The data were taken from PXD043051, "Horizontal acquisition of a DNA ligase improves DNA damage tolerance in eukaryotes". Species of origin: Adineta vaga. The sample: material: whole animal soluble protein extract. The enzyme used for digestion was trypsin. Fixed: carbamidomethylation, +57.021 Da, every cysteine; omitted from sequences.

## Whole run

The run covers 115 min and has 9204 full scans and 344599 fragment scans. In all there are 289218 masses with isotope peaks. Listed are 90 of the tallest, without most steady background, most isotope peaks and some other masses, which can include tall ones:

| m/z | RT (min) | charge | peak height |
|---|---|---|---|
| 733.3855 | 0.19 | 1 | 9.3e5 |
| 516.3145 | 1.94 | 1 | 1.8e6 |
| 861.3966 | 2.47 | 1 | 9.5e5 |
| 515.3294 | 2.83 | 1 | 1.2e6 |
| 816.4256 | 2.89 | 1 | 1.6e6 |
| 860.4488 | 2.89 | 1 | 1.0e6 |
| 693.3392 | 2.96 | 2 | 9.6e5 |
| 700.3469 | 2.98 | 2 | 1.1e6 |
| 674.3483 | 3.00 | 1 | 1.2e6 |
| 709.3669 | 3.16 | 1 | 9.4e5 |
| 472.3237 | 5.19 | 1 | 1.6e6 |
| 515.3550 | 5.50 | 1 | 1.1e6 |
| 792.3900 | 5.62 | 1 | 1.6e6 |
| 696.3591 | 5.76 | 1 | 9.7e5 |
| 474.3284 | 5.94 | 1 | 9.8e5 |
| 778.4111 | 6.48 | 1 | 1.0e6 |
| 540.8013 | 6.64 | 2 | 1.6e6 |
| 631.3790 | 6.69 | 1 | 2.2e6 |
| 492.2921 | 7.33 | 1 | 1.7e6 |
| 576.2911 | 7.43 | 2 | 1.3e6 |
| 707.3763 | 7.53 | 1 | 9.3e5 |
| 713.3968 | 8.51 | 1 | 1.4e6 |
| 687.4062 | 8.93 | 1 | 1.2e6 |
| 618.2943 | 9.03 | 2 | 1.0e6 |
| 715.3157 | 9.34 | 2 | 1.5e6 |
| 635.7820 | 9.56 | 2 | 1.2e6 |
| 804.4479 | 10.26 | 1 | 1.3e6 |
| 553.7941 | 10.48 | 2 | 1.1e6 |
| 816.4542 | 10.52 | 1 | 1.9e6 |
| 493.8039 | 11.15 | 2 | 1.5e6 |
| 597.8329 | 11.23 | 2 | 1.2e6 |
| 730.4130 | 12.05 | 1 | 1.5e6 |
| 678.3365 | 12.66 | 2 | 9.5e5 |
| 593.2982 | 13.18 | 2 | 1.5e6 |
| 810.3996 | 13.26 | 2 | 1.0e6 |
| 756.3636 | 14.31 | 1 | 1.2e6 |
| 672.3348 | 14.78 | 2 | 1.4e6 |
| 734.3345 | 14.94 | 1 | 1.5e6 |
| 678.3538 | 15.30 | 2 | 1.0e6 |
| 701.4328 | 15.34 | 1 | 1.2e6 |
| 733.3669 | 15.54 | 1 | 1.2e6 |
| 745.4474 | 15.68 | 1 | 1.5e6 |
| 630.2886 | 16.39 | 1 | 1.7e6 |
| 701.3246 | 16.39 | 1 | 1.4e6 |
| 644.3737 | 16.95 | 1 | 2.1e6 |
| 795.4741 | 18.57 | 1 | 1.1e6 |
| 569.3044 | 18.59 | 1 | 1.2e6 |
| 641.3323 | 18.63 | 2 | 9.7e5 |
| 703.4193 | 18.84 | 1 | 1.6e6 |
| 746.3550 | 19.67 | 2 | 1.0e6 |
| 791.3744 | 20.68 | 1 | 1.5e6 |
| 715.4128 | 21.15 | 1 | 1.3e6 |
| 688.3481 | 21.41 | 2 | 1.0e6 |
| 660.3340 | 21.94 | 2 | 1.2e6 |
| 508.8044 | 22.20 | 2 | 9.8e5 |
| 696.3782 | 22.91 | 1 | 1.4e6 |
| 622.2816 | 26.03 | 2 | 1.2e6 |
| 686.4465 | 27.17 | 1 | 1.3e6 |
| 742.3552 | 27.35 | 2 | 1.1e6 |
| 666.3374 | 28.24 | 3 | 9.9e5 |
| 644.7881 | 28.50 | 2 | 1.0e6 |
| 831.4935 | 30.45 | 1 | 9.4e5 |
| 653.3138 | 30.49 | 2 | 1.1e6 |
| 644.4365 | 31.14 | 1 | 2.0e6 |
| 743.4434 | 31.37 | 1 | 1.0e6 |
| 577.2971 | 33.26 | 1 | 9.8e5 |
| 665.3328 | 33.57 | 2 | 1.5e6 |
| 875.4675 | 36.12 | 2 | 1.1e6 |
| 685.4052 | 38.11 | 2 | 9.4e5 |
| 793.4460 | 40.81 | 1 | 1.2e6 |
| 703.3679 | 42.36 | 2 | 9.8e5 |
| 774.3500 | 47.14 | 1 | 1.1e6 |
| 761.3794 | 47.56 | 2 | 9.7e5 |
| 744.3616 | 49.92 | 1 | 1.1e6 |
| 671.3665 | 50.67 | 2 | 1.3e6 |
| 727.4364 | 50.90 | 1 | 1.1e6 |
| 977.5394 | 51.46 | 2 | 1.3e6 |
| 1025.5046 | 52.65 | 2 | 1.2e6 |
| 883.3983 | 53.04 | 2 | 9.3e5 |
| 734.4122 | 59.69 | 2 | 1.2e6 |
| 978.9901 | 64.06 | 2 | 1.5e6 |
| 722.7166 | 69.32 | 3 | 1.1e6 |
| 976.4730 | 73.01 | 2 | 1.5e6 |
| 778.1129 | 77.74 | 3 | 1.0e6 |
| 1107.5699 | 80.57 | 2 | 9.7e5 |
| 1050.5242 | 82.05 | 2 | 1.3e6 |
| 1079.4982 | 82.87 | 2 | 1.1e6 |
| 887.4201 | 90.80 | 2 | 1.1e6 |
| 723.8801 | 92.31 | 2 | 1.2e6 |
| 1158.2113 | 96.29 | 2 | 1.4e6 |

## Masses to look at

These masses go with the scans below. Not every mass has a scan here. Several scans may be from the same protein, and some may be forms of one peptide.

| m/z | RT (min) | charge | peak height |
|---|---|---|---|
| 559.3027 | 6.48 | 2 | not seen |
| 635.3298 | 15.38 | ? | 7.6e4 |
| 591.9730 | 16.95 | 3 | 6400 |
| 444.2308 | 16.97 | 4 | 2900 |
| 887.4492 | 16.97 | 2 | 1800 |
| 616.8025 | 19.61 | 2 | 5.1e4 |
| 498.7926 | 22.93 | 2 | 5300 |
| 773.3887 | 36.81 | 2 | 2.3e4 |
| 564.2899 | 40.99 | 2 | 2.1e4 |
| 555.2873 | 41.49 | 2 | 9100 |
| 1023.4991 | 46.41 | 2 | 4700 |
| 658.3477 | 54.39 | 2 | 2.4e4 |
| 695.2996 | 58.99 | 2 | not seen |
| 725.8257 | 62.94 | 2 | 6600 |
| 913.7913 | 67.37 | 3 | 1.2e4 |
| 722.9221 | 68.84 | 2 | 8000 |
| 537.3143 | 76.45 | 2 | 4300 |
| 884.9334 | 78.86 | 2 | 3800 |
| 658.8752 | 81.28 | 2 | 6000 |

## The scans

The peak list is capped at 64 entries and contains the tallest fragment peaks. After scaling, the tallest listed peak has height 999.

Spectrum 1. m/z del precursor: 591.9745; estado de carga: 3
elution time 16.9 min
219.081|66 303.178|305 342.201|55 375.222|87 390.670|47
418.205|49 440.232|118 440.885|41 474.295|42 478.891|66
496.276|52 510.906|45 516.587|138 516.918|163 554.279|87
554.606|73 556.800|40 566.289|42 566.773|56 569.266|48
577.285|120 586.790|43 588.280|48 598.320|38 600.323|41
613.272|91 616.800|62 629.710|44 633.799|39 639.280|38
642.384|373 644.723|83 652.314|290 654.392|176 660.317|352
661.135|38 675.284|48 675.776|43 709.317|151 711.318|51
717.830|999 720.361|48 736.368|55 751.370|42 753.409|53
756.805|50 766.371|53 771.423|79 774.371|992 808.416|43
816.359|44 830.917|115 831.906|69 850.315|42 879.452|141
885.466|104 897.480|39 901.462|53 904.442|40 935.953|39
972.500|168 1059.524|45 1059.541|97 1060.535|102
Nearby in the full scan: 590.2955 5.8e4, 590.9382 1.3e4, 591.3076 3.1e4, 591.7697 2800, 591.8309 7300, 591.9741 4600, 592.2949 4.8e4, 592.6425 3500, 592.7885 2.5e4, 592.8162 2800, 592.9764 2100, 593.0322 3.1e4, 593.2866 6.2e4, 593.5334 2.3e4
Best candidate: LLIDSTHDARPHDQR (high, 99%)
From: a variant or close relative of Small ribosomal subunit protein uS7 domain-containing protein (XAT740_LOCUS47939, A0A816AWQ2, Adineta ricciae)
Fragment annotation:
717.830,y12++
774.371,y13++
660.317,y11++
303.178,y2+
652.314,y5+
516.918,y13+++ 13C
709.317,y12-NH3++
879.452,y7+
516.587,y13+++
440.232,y7++
830.917,y14++
554.279,y14+++
478.891,y12+++
616.800,y10++
342.201,internal LID
736.368,b13++
418.205,y3+
808.416,y6+

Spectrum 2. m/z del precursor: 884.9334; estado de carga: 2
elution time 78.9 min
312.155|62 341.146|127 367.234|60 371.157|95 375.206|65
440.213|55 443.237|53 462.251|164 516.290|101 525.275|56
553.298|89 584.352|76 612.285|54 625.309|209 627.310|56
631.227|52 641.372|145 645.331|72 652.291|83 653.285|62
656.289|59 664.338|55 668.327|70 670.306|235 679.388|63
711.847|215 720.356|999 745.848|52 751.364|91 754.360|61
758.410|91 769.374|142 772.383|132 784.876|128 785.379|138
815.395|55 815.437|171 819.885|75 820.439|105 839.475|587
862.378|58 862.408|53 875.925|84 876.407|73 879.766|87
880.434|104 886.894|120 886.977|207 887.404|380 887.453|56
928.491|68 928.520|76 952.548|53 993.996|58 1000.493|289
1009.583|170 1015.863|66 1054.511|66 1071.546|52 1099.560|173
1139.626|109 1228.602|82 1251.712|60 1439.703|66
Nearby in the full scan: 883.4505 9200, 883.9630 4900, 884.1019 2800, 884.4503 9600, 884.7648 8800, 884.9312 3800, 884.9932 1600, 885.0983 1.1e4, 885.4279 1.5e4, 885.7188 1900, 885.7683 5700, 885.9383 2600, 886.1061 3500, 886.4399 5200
Best candidate: ISEPNEVLDFYGVMR (high, 99%)
From: Afadin (XAT740_LOCUS25604, A0A814Z357, Adineta ricciae)
Fragment annotation:
720.356,y12++
887.404,y7+
1000.493,y8+
670.306,b6+
711.847,y12-NH3++
625.309,y5+
1099.560,y9+
462.251,y4+
769.374,b7+
785.379,y13++ 13C
772.383,y6+
784.876,y13++
341.146,internal EPN
751.364,b7-H2O+
553.298,internal PNEVL
875.925,prec-H2O++
652.291,b6-H2O+
1228.602,y10+
819.885,y14-NH3++
668.327,internal PNEVLD
1439.703,y12+
312.155,b3-H2O+
653.285,b6-NH3+
440.213,internal PNEV

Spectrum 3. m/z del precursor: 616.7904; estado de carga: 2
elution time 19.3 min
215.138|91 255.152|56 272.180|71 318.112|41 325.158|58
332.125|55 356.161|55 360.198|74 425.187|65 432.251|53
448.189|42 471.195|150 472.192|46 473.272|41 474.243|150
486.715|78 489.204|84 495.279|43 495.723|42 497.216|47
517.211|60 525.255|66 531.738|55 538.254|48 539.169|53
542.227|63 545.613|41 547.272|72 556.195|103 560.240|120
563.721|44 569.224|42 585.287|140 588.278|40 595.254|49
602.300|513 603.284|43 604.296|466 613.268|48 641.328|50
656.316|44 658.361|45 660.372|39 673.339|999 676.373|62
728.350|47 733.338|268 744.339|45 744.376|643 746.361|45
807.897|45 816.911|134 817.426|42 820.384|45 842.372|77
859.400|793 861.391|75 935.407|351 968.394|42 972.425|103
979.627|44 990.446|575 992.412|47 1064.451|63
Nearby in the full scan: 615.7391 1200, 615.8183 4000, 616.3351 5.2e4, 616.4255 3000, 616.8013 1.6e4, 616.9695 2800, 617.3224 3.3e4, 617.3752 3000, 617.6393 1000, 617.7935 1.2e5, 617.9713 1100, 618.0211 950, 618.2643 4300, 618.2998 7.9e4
Best candidate: EIMDAAQNQGR (high, 99%)
From: Small ribosomal subunit protein uS7 domain-containing protein (XAT740_LOCUS47939, A0A816AWQ2, Adineta ricciae)
Fragment annotation:
673.339,y6+
859.400,y8+
744.376,y7+
990.446,y9+
602.300,y5+
474.243,y4+
471.195,b4-H2O+
560.240,b5+
972.425,y9-H2O+
215.138,a2+
489.204,b4+
486.715,y9-H2O++
842.372,y8-NH3+
360.198,y3+
542.227,b5-H2O+
356.161,b3-H2O+
613.268,b6-H2O+
656.316,y6-NH3+
495.723,y9++
318.112,internal MDA

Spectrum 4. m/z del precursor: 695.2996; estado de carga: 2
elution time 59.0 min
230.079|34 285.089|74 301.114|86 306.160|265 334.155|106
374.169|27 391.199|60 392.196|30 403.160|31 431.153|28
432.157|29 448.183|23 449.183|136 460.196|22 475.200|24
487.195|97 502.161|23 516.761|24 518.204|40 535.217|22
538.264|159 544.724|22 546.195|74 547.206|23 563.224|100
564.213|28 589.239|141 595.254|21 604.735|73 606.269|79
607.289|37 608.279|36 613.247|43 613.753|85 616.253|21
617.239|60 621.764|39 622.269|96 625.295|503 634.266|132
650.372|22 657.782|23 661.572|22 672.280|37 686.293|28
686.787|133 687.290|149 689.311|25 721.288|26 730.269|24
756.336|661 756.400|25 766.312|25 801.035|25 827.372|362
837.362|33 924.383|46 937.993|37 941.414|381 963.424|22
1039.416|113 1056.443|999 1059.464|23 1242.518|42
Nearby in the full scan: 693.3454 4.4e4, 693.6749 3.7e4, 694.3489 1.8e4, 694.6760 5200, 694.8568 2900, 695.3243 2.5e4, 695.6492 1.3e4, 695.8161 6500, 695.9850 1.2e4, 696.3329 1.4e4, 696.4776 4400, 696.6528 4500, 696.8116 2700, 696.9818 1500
Best candidate: FWDNAMSFSER (high, 99%)
From: U-box domain-containing protein (JYZ213_LOCUS26812, A0A814W9R9, Adineta steineri)
Fragment annotation:
1056.443,y9+
756.336,y6+
625.295,y5+
941.414,y8+
827.372,y7+
306.160,a2+
538.264,y4+
687.290,prec-NH3++ 13C
449.183,b3+
686.787,prec-NH3++
634.266,b5+
1039.416,y9-NH3+
334.155,b2+
563.224,b4+
487.195,internal WDNA
301.114,internal DNA
606.269,a5+
546.195,b4-NH3+
391.199,y3+
617.239,b5-NH3+
924.383,y8-NH3+
613.247,y10-NH3++
1242.518,y10+
621.764,y10++
607.289,y5-H2O+
230.079,internal DN
432.157,internal DNAM
686.293,prec-H2O++
374.169,y3-NH3+
616.253,b5-H2O+

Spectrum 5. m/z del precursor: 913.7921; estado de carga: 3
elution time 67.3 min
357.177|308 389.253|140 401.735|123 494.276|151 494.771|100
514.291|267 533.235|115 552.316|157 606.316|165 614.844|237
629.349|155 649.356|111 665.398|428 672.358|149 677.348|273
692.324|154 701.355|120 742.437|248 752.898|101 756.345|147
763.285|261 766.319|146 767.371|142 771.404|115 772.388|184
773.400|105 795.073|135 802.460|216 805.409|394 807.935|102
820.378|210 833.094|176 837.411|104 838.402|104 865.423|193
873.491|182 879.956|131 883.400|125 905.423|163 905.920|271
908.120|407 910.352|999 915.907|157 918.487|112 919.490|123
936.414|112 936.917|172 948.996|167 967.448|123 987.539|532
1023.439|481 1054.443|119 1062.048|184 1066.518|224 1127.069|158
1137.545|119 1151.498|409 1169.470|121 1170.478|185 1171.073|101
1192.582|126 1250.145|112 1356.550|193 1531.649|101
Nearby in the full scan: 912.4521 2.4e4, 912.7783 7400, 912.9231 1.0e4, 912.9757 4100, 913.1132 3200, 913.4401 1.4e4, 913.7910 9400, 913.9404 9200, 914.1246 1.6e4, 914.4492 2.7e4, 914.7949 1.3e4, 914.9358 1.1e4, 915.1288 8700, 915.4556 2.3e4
Best candidate: DQLIELSKGSLSSDQINAHIYTIR, carrying a calcium ion in place of two protons (+37.947 Da) at an undetermined site (low, 40%)
From: U-box domain-containing protein (JYZ213_LOCUS26812, A0A814W9R9, Adineta steineri), if the peptide is right
Fragment annotation:
987.539,y8+
665.398,y5+
908.120,prec-NH3+++
357.177,b3+
614.844,y10++
802.460,y6+
820.378,b15++
873.491,y7+
552.316,y4+
494.276,y8++
672.358,y11++
756.345,b14++
389.253,y3+
795.073,y21+++
401.735,y6++

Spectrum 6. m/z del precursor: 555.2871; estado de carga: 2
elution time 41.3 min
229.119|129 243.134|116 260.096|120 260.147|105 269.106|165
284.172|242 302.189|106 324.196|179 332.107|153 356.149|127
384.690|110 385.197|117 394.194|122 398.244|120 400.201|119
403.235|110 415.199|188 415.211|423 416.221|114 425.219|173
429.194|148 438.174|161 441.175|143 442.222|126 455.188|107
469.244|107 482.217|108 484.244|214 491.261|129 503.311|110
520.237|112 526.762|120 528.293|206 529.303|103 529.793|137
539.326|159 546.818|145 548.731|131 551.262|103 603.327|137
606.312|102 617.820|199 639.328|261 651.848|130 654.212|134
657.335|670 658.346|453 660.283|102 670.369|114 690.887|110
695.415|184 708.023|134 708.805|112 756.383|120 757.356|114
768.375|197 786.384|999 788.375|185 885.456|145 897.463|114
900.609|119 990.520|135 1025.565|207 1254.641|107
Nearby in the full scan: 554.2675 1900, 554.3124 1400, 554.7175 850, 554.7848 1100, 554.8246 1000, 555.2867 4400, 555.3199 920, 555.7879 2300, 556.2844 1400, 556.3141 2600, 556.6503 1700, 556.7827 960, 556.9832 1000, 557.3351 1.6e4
Best candidate: [Glu->pyro-Glu]-ELVEELMHK (medium, 75%)
From: Small ribosomal subunit protein uS7 domain-containing protein (XAT740_LOCUS47939, A0A816AWQ2, Adineta ricciae), if the peptide is right
Fragment annotation:
786.384,y6+
657.335,y5+
415.211,y3+
639.328,y5-H2O+
284.172,y2+
528.293,y4+
768.375,y6-H2O+
324.196,b3+
885.456,y7+
491.261,y8-NH3++
384.690,y6-H2O++

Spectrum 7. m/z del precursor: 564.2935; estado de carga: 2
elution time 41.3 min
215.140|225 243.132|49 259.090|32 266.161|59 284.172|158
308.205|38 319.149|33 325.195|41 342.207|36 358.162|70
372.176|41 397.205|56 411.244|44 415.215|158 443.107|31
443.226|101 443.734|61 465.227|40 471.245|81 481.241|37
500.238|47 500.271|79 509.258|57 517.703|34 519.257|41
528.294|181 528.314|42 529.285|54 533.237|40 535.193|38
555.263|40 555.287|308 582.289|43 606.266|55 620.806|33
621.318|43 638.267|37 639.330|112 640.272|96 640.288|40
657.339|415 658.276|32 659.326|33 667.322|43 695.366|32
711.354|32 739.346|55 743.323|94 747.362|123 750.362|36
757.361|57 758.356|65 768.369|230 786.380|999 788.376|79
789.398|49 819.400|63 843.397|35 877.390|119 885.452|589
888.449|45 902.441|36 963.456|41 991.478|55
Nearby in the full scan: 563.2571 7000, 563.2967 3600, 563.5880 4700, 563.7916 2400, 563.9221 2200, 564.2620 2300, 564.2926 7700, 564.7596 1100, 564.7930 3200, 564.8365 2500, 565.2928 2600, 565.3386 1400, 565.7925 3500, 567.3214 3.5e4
Best candidate: ELVEELMHK (high, 99%)
From: Small ribosomal subunit protein uS7 domain-containing protein (XAT740_LOCUS47939, A0A816AWQ2, Adineta ricciae)
Fragment annotation:
786.380,y6+
885.452,y7+
657.339,y5+
555.287,prec-H2O++
768.369,y6-H2O+
215.140,a2+
528.294,y4+
415.215,y3+
284.172,y2+
639.330,y5-H2O+
443.226,y7++
471.245,b4+
358.162,internal VEE
266.161,y2-H2O+
397.205,y3-H2O+
243.132,b2+
372.176,internal EEL
963.456,b8-H2O+
342.207,b3+
695.366,b6-H2O+
259.090,internal EE

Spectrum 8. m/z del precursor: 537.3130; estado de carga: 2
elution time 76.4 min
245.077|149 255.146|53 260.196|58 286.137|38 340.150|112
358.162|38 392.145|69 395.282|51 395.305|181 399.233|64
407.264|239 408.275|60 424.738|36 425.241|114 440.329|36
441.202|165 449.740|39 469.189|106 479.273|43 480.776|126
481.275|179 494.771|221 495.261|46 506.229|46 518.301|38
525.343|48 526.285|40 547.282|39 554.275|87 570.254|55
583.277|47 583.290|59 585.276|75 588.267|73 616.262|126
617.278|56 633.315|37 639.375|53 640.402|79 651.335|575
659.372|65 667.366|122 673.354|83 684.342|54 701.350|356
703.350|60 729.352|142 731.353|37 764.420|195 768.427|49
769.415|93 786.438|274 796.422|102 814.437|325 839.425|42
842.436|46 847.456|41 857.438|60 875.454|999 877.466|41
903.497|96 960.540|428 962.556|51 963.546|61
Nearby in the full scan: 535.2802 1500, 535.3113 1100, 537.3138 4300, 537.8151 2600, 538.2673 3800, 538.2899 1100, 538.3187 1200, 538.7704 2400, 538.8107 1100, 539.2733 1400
Best candidate: no confident match

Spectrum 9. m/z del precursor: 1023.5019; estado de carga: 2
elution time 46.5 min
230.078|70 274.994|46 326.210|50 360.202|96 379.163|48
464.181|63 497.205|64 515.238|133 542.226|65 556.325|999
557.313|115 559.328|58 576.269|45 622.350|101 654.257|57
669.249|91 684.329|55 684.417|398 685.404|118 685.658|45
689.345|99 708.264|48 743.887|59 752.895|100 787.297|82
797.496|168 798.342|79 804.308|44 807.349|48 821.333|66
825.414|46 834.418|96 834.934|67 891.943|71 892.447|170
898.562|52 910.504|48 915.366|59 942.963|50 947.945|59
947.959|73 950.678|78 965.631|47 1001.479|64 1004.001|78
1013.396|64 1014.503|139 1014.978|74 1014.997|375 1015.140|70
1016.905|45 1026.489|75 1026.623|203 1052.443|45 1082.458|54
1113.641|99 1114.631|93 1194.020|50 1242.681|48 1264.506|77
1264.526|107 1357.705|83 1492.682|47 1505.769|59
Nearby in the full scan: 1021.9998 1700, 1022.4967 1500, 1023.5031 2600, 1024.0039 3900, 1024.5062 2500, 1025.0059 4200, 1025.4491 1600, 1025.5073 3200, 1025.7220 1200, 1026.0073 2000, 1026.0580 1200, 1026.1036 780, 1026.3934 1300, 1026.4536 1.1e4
Best candidate: no reliable match

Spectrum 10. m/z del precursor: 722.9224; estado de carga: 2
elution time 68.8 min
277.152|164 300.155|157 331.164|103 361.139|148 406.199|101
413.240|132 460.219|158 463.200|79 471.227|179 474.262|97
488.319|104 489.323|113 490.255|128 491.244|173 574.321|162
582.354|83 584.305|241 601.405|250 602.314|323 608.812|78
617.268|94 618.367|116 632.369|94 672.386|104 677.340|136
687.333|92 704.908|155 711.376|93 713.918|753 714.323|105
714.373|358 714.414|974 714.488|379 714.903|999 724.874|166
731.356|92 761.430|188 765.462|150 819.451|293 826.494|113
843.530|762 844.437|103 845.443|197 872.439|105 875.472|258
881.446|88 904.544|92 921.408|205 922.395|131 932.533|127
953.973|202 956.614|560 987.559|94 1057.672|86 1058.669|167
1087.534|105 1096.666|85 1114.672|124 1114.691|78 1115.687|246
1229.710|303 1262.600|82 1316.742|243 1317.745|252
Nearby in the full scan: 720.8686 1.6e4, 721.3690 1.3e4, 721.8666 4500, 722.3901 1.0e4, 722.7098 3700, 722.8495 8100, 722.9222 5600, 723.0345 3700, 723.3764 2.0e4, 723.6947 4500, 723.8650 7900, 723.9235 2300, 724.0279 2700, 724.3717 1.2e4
Best candidate: KSDGTIELLSILR (high, 99%)
From: U-box domain-containing protein (JYZ213_LOCUS26812, A0A814W9R9, Adineta steineri)
Fragment annotation:
714.414,prec-NH3++
843.530,y7+
713.918,prec-H2O++
956.614,y8+
714.488,y6+
602.314,b6+
1229.710,y11+
1317.745,y12+ 13C
601.405,y5+
1316.742,y12+
584.305,b6-H2O+
574.321,a6+
488.319,y4+
331.164,b3+
844.437,b8+
731.356,b7+
1096.666,y10-H2O+
1114.691,y10+
Probably mixed in: AIDLIDEACASIR/2 at m/z 723.87, with b3+ 300.155, b4+ 413.240, y6+ 677.340, y8+ 921.408, y11+ 1262.600

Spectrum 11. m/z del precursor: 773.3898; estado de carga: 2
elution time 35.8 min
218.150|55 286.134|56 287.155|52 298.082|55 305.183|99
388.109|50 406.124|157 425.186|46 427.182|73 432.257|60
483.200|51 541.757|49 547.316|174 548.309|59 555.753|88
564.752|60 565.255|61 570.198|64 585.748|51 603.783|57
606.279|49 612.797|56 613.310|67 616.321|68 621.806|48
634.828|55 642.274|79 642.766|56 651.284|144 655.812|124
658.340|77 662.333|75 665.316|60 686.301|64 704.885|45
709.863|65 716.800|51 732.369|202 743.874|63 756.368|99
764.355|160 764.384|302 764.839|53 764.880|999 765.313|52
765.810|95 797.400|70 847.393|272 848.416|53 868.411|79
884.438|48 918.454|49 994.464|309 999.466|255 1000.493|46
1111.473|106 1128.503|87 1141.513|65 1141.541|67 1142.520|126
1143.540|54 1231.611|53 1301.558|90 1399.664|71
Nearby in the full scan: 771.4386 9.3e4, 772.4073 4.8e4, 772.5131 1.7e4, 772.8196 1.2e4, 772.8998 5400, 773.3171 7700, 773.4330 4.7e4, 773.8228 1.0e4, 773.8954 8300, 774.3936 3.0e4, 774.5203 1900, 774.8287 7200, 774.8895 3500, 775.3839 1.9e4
Best candidate: QWQGLRDDELSAK (high, 99%)
From: Uncharacterized protein (EDS130_LOCUS18678, A0A814GTK4, Adineta ricciae)
Fragment annotation:
764.880,prec-NH3++
764.384,prec-H2O++
999.466,b8+
547.316,y5+
655.812,b11-H2O++
1111.473,b9-NH3+
305.183,y3+
555.753,b9-H2O++
1128.503,b9+
662.333,y6+
1399.664,b12+
616.321,y11++
613.310,b5+
565.255,b9++ 13C
564.752,b9++
612.797,b10-NH3++
218.150,y2+
1231.611,y11+
287.155,a2+
483.200,b4-NH3+
884.438,b7+
425.186,b3-H2O+

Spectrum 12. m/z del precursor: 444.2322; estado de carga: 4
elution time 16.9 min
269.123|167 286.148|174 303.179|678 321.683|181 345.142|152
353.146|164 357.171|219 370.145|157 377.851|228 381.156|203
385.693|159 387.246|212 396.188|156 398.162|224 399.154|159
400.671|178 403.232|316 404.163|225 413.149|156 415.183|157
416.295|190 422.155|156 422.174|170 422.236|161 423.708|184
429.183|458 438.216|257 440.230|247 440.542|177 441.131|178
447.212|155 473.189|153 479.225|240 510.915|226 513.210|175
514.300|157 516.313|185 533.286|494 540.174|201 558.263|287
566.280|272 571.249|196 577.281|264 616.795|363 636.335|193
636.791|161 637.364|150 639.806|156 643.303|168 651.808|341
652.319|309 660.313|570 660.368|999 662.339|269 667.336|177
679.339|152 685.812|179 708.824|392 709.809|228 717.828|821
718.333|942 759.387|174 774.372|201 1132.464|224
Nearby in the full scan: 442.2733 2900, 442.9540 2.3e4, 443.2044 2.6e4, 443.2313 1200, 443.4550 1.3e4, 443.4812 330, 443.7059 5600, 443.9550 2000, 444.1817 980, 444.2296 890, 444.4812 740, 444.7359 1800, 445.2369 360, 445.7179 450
The same neutral mass as scan 1, at another charge and at about the same time. The peaks in common include that scan's y2+, y5+, y7++, y10++, y11++, y12++ and y13++.
Best candidate: LLIDSTHDARPHDQR (high, 99%)
From: a variant or close relative of Small ribosomal subunit protein uS7 domain-containing protein (XAT740_LOCUS47939, A0A816AWQ2, Adineta ricciae)
Fragment annotation:
718.333,y12++ 13C
717.828,y12++
303.179,y2+
660.313,y11++
708.824,y12-H2O++
616.795,y10++
651.808,y11-NH3++
652.319,y5+
566.280,y9++
440.230,y7++
377.851,y9+++
774.372,y13++
440.542,y11+++
286.148,y2-NH3+

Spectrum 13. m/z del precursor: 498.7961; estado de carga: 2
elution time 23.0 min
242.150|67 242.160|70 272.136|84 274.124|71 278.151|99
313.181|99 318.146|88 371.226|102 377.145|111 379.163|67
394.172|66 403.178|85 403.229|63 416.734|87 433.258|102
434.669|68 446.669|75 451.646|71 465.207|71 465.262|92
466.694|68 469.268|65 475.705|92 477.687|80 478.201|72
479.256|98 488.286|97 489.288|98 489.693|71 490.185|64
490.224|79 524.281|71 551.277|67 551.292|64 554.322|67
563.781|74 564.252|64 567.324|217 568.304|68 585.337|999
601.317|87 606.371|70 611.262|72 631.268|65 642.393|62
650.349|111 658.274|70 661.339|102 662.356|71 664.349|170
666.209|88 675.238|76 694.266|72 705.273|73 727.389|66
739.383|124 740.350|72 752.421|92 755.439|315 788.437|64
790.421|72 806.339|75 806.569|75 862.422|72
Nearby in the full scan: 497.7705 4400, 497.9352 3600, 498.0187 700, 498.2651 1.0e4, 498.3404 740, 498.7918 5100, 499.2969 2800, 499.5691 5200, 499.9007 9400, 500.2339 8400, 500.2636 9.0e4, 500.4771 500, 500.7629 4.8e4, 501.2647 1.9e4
Best candidate: IQAVPLNNK (fairly high, 95%)
From: Uncharacterized protein (EDS130_LOCUS18678, A0A814GTK4, Adineta ricciae)
Fragment annotation:
585.337,y5+
755.439,y7+
313.181,b3+
488.286,y4+
568.304,y5-NH3+
242.150,b2+

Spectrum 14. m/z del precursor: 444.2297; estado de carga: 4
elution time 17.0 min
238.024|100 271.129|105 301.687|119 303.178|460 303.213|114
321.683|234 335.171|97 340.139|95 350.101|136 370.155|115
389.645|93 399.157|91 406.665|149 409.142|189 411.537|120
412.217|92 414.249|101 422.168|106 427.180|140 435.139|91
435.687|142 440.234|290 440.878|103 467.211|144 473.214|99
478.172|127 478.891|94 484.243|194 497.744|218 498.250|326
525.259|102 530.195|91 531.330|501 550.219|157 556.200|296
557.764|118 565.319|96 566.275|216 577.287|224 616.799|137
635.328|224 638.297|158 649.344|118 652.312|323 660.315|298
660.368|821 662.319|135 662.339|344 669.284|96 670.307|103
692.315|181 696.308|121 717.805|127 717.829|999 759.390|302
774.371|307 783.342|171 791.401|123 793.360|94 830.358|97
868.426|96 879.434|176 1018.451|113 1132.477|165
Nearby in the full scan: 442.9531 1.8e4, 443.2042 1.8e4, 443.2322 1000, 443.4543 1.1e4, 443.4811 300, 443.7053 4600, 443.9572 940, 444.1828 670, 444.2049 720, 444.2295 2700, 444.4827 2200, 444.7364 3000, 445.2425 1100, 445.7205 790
The same precursor as scan 12 and at about the same time. Recurring here: scan 12's y2+, y5+, y7++, y9++, y10++, y11++, y12++ and y13++.
Best candidate: LLIDSTHDARPHDQR (high, 99%)
From: a variant or close relative of Small ribosomal subunit protein uS7 domain-containing protein (XAT740_LOCUS47939, A0A816AWQ2, Adineta ricciae)
Fragment annotation:
717.829,y12++
303.178,y2+
652.312,y5+
774.371,y13++
660.315,y11++
440.234,y7++
497.744,y8++
566.275,y9++
616.799,y10++
411.537,y10+++
557.764,y9-NH3++
478.891,y12+++

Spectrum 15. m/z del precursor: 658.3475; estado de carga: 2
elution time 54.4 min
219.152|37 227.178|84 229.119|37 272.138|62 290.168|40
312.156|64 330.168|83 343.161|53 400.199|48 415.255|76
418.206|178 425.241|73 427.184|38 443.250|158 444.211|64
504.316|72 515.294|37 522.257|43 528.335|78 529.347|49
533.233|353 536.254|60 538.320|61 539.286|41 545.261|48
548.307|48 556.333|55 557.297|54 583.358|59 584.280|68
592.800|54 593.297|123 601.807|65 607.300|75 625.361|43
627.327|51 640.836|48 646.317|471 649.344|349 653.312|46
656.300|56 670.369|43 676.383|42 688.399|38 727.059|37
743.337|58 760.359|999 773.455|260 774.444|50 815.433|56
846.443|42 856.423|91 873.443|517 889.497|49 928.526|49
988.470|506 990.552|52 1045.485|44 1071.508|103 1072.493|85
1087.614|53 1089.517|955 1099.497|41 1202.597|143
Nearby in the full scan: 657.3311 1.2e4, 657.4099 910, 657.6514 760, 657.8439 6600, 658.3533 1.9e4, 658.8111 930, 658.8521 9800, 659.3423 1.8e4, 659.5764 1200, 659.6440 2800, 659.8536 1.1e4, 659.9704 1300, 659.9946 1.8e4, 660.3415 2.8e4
Best candidate: ILTDLNIDENR (high, 99%)
From: U-box domain-containing protein (JYZ213_LOCUS26812, A0A814W9R9, Adineta steineri)
Fragment annotation:
760.359,y6+
1089.517,y9+
873.443,y7+
988.470,y8+
646.317,y5+
533.233,y4+
649.344,prec-H2O++
418.206,y3+
443.250,b4+
1202.597,y10+
593.297,y10-NH3++
1071.508,y9-H2O+
856.423,y7-NH3+
1072.493,y9-NH3+
227.178,b2+
330.168,internal LTD
528.335,a5+
415.255,a4+
425.241,b4-H2O+
601.807,y10++
312.156,internal LTD-H2O
444.211,internal TDLN
272.138,y2-NH3+
538.320,b5-H2O+
536.254,y9-H2O++
743.337,y6-NH3+
556.333,b5+
592.800,y10-H2O++
343.161,internal DLN
545.261,y9++
400.199,y3-H2O+
670.369,b6+
229.119,internal DL

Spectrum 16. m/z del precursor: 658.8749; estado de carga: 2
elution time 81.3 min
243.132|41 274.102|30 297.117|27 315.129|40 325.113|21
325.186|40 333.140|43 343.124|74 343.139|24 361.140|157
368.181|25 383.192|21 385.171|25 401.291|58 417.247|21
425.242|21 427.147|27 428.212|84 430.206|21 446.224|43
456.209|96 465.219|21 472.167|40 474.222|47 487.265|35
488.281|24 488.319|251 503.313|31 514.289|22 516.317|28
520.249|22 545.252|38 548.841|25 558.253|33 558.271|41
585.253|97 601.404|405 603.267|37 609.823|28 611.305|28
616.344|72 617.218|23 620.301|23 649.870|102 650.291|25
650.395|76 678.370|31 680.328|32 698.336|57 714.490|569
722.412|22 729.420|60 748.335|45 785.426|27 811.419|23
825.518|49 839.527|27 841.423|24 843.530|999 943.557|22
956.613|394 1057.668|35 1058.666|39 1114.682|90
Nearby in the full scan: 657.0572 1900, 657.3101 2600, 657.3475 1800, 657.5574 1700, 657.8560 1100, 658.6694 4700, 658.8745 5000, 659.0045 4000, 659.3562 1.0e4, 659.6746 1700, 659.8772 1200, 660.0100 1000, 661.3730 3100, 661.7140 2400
Relative to scan 10, this peptide measures about 128.10 Da lighter. Shared peaks include scan 10's y4+, y5+, y6+, y7+, y8+ and y10+. Moved by the same mass: scan 10's b6+ to 474.222 (b5+ here), b7+ to 603.267 (b6+ here).
Best candidate: SDGTIELLSILR (high, 99%)
From: U-box domain-containing protein (JYZ213_LOCUS26812, A0A814W9R9, Adineta steineri)
Fragment annotation:
843.530,y7+
714.490,y6+
601.404,y5+
956.613,y8+
488.319,y4+
361.140,b4+
649.870,prec-H2O++
585.253,b6-H2O+
456.209,b5-H2O+
1114.682,y10+
343.124,b4-H2O+
401.291,y3+
698.336,b7-H2O+
825.518,y7-H2O+
474.222,b5+
333.140,a4+
446.224,a5+
243.132,internal IE
1058.666,y9+ 13C
603.267,b6+
1057.668,y9+
274.102,internal DGT
548.841,y10-H2O++
811.419,b8-H2O+

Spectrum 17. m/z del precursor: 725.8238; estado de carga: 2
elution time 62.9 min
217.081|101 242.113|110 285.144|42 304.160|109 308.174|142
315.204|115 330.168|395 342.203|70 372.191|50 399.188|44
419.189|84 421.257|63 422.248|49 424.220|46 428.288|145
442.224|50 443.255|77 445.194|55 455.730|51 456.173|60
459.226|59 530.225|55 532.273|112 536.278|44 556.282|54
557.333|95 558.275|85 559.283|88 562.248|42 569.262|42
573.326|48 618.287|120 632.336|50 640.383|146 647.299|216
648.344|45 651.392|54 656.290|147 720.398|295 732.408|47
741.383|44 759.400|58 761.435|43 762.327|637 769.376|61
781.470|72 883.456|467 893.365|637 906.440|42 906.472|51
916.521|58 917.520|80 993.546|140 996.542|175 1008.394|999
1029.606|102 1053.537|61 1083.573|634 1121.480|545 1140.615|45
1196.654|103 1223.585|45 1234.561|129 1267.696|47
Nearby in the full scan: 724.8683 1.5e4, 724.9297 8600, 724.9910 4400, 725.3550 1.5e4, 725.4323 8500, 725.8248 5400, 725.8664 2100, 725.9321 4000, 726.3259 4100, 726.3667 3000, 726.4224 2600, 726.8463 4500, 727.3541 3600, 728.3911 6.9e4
Best candidate: SELLN[Deamidated]MDDLDER (high, 99%)
From: Small ribosomal subunit protein uS7 domain-containing protein (XAT740_LOCUS47939, A0A816AWQ2, Adineta ricciae)
Fragment annotation:
1008.394,y8+
762.327,y6+
893.365,y7+
1121.480,y9+
330.168,b3+
647.299,y5+
1234.561,y10+
532.273,y4+
304.160,y2+
217.081,b2+
558.275,b5+
419.189,y3+
443.255,b4+
342.203,internal LLN[Deamidated]

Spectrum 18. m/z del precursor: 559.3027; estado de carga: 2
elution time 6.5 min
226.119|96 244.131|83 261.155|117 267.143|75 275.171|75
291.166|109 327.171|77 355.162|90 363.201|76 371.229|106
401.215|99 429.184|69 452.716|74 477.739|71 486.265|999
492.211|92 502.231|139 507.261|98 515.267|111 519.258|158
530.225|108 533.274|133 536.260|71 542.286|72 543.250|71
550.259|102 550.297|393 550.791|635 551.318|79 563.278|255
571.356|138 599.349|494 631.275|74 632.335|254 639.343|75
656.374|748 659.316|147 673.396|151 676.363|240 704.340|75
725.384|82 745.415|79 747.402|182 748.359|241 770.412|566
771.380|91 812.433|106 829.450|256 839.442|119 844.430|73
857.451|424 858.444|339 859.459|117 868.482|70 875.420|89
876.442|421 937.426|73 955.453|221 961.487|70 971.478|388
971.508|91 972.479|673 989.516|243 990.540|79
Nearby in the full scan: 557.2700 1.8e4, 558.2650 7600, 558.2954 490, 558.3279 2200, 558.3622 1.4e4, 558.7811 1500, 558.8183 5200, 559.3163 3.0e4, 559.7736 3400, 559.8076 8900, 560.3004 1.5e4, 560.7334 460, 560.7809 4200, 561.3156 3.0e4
Best candidate: RSLEIGNSNK (high, 99%)
From: Uncharacterized protein (EDS130_LOCUS18678, A0A814GTK4, Adineta ricciae)
Fragment annotation:
486.265,b4+
656.374,b6+
550.791,prec-NH3++
770.412,b7+
599.349,b5+
857.451,b8+
550.297,prec-H2O++
971.478,b9+
829.450,a8+
632.335,y6+
519.258,y5+
502.231,y5-NH3+
571.356,a5+
839.442,b8-H2O+
261.155,y2+
244.131,y2-NH3+
639.343,b6-NH3+
477.739,b9-NH3++
961.487,y9+
Probably mixed in: KIEALGSQSGK/2 at m/z 559.32, with y3+ 291.166, b3+ 371.229, y6+ 563.278, y7+ 676.363, y8+ 747.402, y9+ 876.442, b10+ 971.508, y10+ 989.516

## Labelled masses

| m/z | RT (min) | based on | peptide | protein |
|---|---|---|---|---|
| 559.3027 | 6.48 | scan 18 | RSLEIGNSNK | Uncharacterized protein (A0A814GTK4) |
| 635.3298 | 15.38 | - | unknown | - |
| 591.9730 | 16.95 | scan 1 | LLIDSTHDARPHDQR | a variant or close relative of Small ribosomal subunit protein uS7 domain-containing protein (A0A816AWQ2) |
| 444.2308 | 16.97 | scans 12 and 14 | LLIDSTHDARPHDQR | a variant or close relative of Small ribosomal subunit protein uS7 domain-containing protein (A0A816AWQ2) |
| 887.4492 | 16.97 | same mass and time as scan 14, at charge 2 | LLIDSTHDARPHDQR | a variant or close relative of Small ribosomal subunit protein uS7 domain-containing protein (A0A816AWQ2) |
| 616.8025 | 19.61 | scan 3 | EIMDAAQNQGR | Small ribosomal subunit protein uS7 domain-containing protein (A0A816AWQ2) |
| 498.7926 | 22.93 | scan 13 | IQAVPLNNK | Uncharacterized protein (A0A814GTK4) |
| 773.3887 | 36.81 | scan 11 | QWQGLRDDELSAK | Uncharacterized protein (A0A814GTK4) |
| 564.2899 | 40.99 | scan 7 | ELVEELMHK | Small ribosomal subunit protein uS7 domain-containing protein (A0A816AWQ2) |
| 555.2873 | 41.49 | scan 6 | [Glu->pyro-Glu]-ELVEELMHK (uncertain) | Small ribosomal subunit protein uS7 domain-containing protein (A0A816AWQ2), if the peptide is right |
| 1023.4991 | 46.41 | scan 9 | unknown | - |
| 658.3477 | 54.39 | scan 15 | ILTDLNIDENR | U-box domain-containing protein (A0A814W9R9) |
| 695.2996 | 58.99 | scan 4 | FWDNAMSFSER | U-box domain-containing protein (A0A814W9R9) |
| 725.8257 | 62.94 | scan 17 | SELLN[Deamidated]MDDLDER | Small ribosomal subunit protein uS7 domain-containing protein (A0A816AWQ2) |
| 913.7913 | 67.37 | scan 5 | DQLIELSKGSLSSDQINAHIYTIR, carrying a calcium ion in place of two protons (+37.947 Da) at an undetermined site (only a guess) | U-box domain-containing protein (A0A814W9R9), if the peptide is right |
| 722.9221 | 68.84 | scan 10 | KSDGTIELLSILR | U-box domain-containing protein (A0A814W9R9) |
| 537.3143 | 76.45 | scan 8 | unknown | - |
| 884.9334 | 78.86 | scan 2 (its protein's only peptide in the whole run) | ISEPNEVLDFYGVMR | Afadin (A0A814Z357) (rests on one peptide) |
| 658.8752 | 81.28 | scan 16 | SDGTIELLSILR | U-box domain-containing protein (A0A814W9R9) |

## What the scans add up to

- Scans 1, 3, 7, 12, 14 and 17: 4 peptides of Small ribosomal subunit protein uS7 domain-containing protein (XAT740_LOCUS47939, A0A816AWQ2, Adineta ricciae) or of its close relatives. Scan 6 may belong here too.
- Scans 4, 10, 15 and 16: 4 peptides of U-box domain-containing protein (JYZ213_LOCUS26812, A0A814W9R9, Adineta steineri). These scans cover residues 423-433, 514-526 and 585-595 of its 1022 residues. Scan 5 may belong here too.
- Scans 11, 13 and 18: 3 peptides of Uncharacterized protein (EDS130_LOCUS18678, A0A814GTK4, Adineta ricciae). These scans cover residues 268-276, 287-299 and 329-338 of its 343 residues.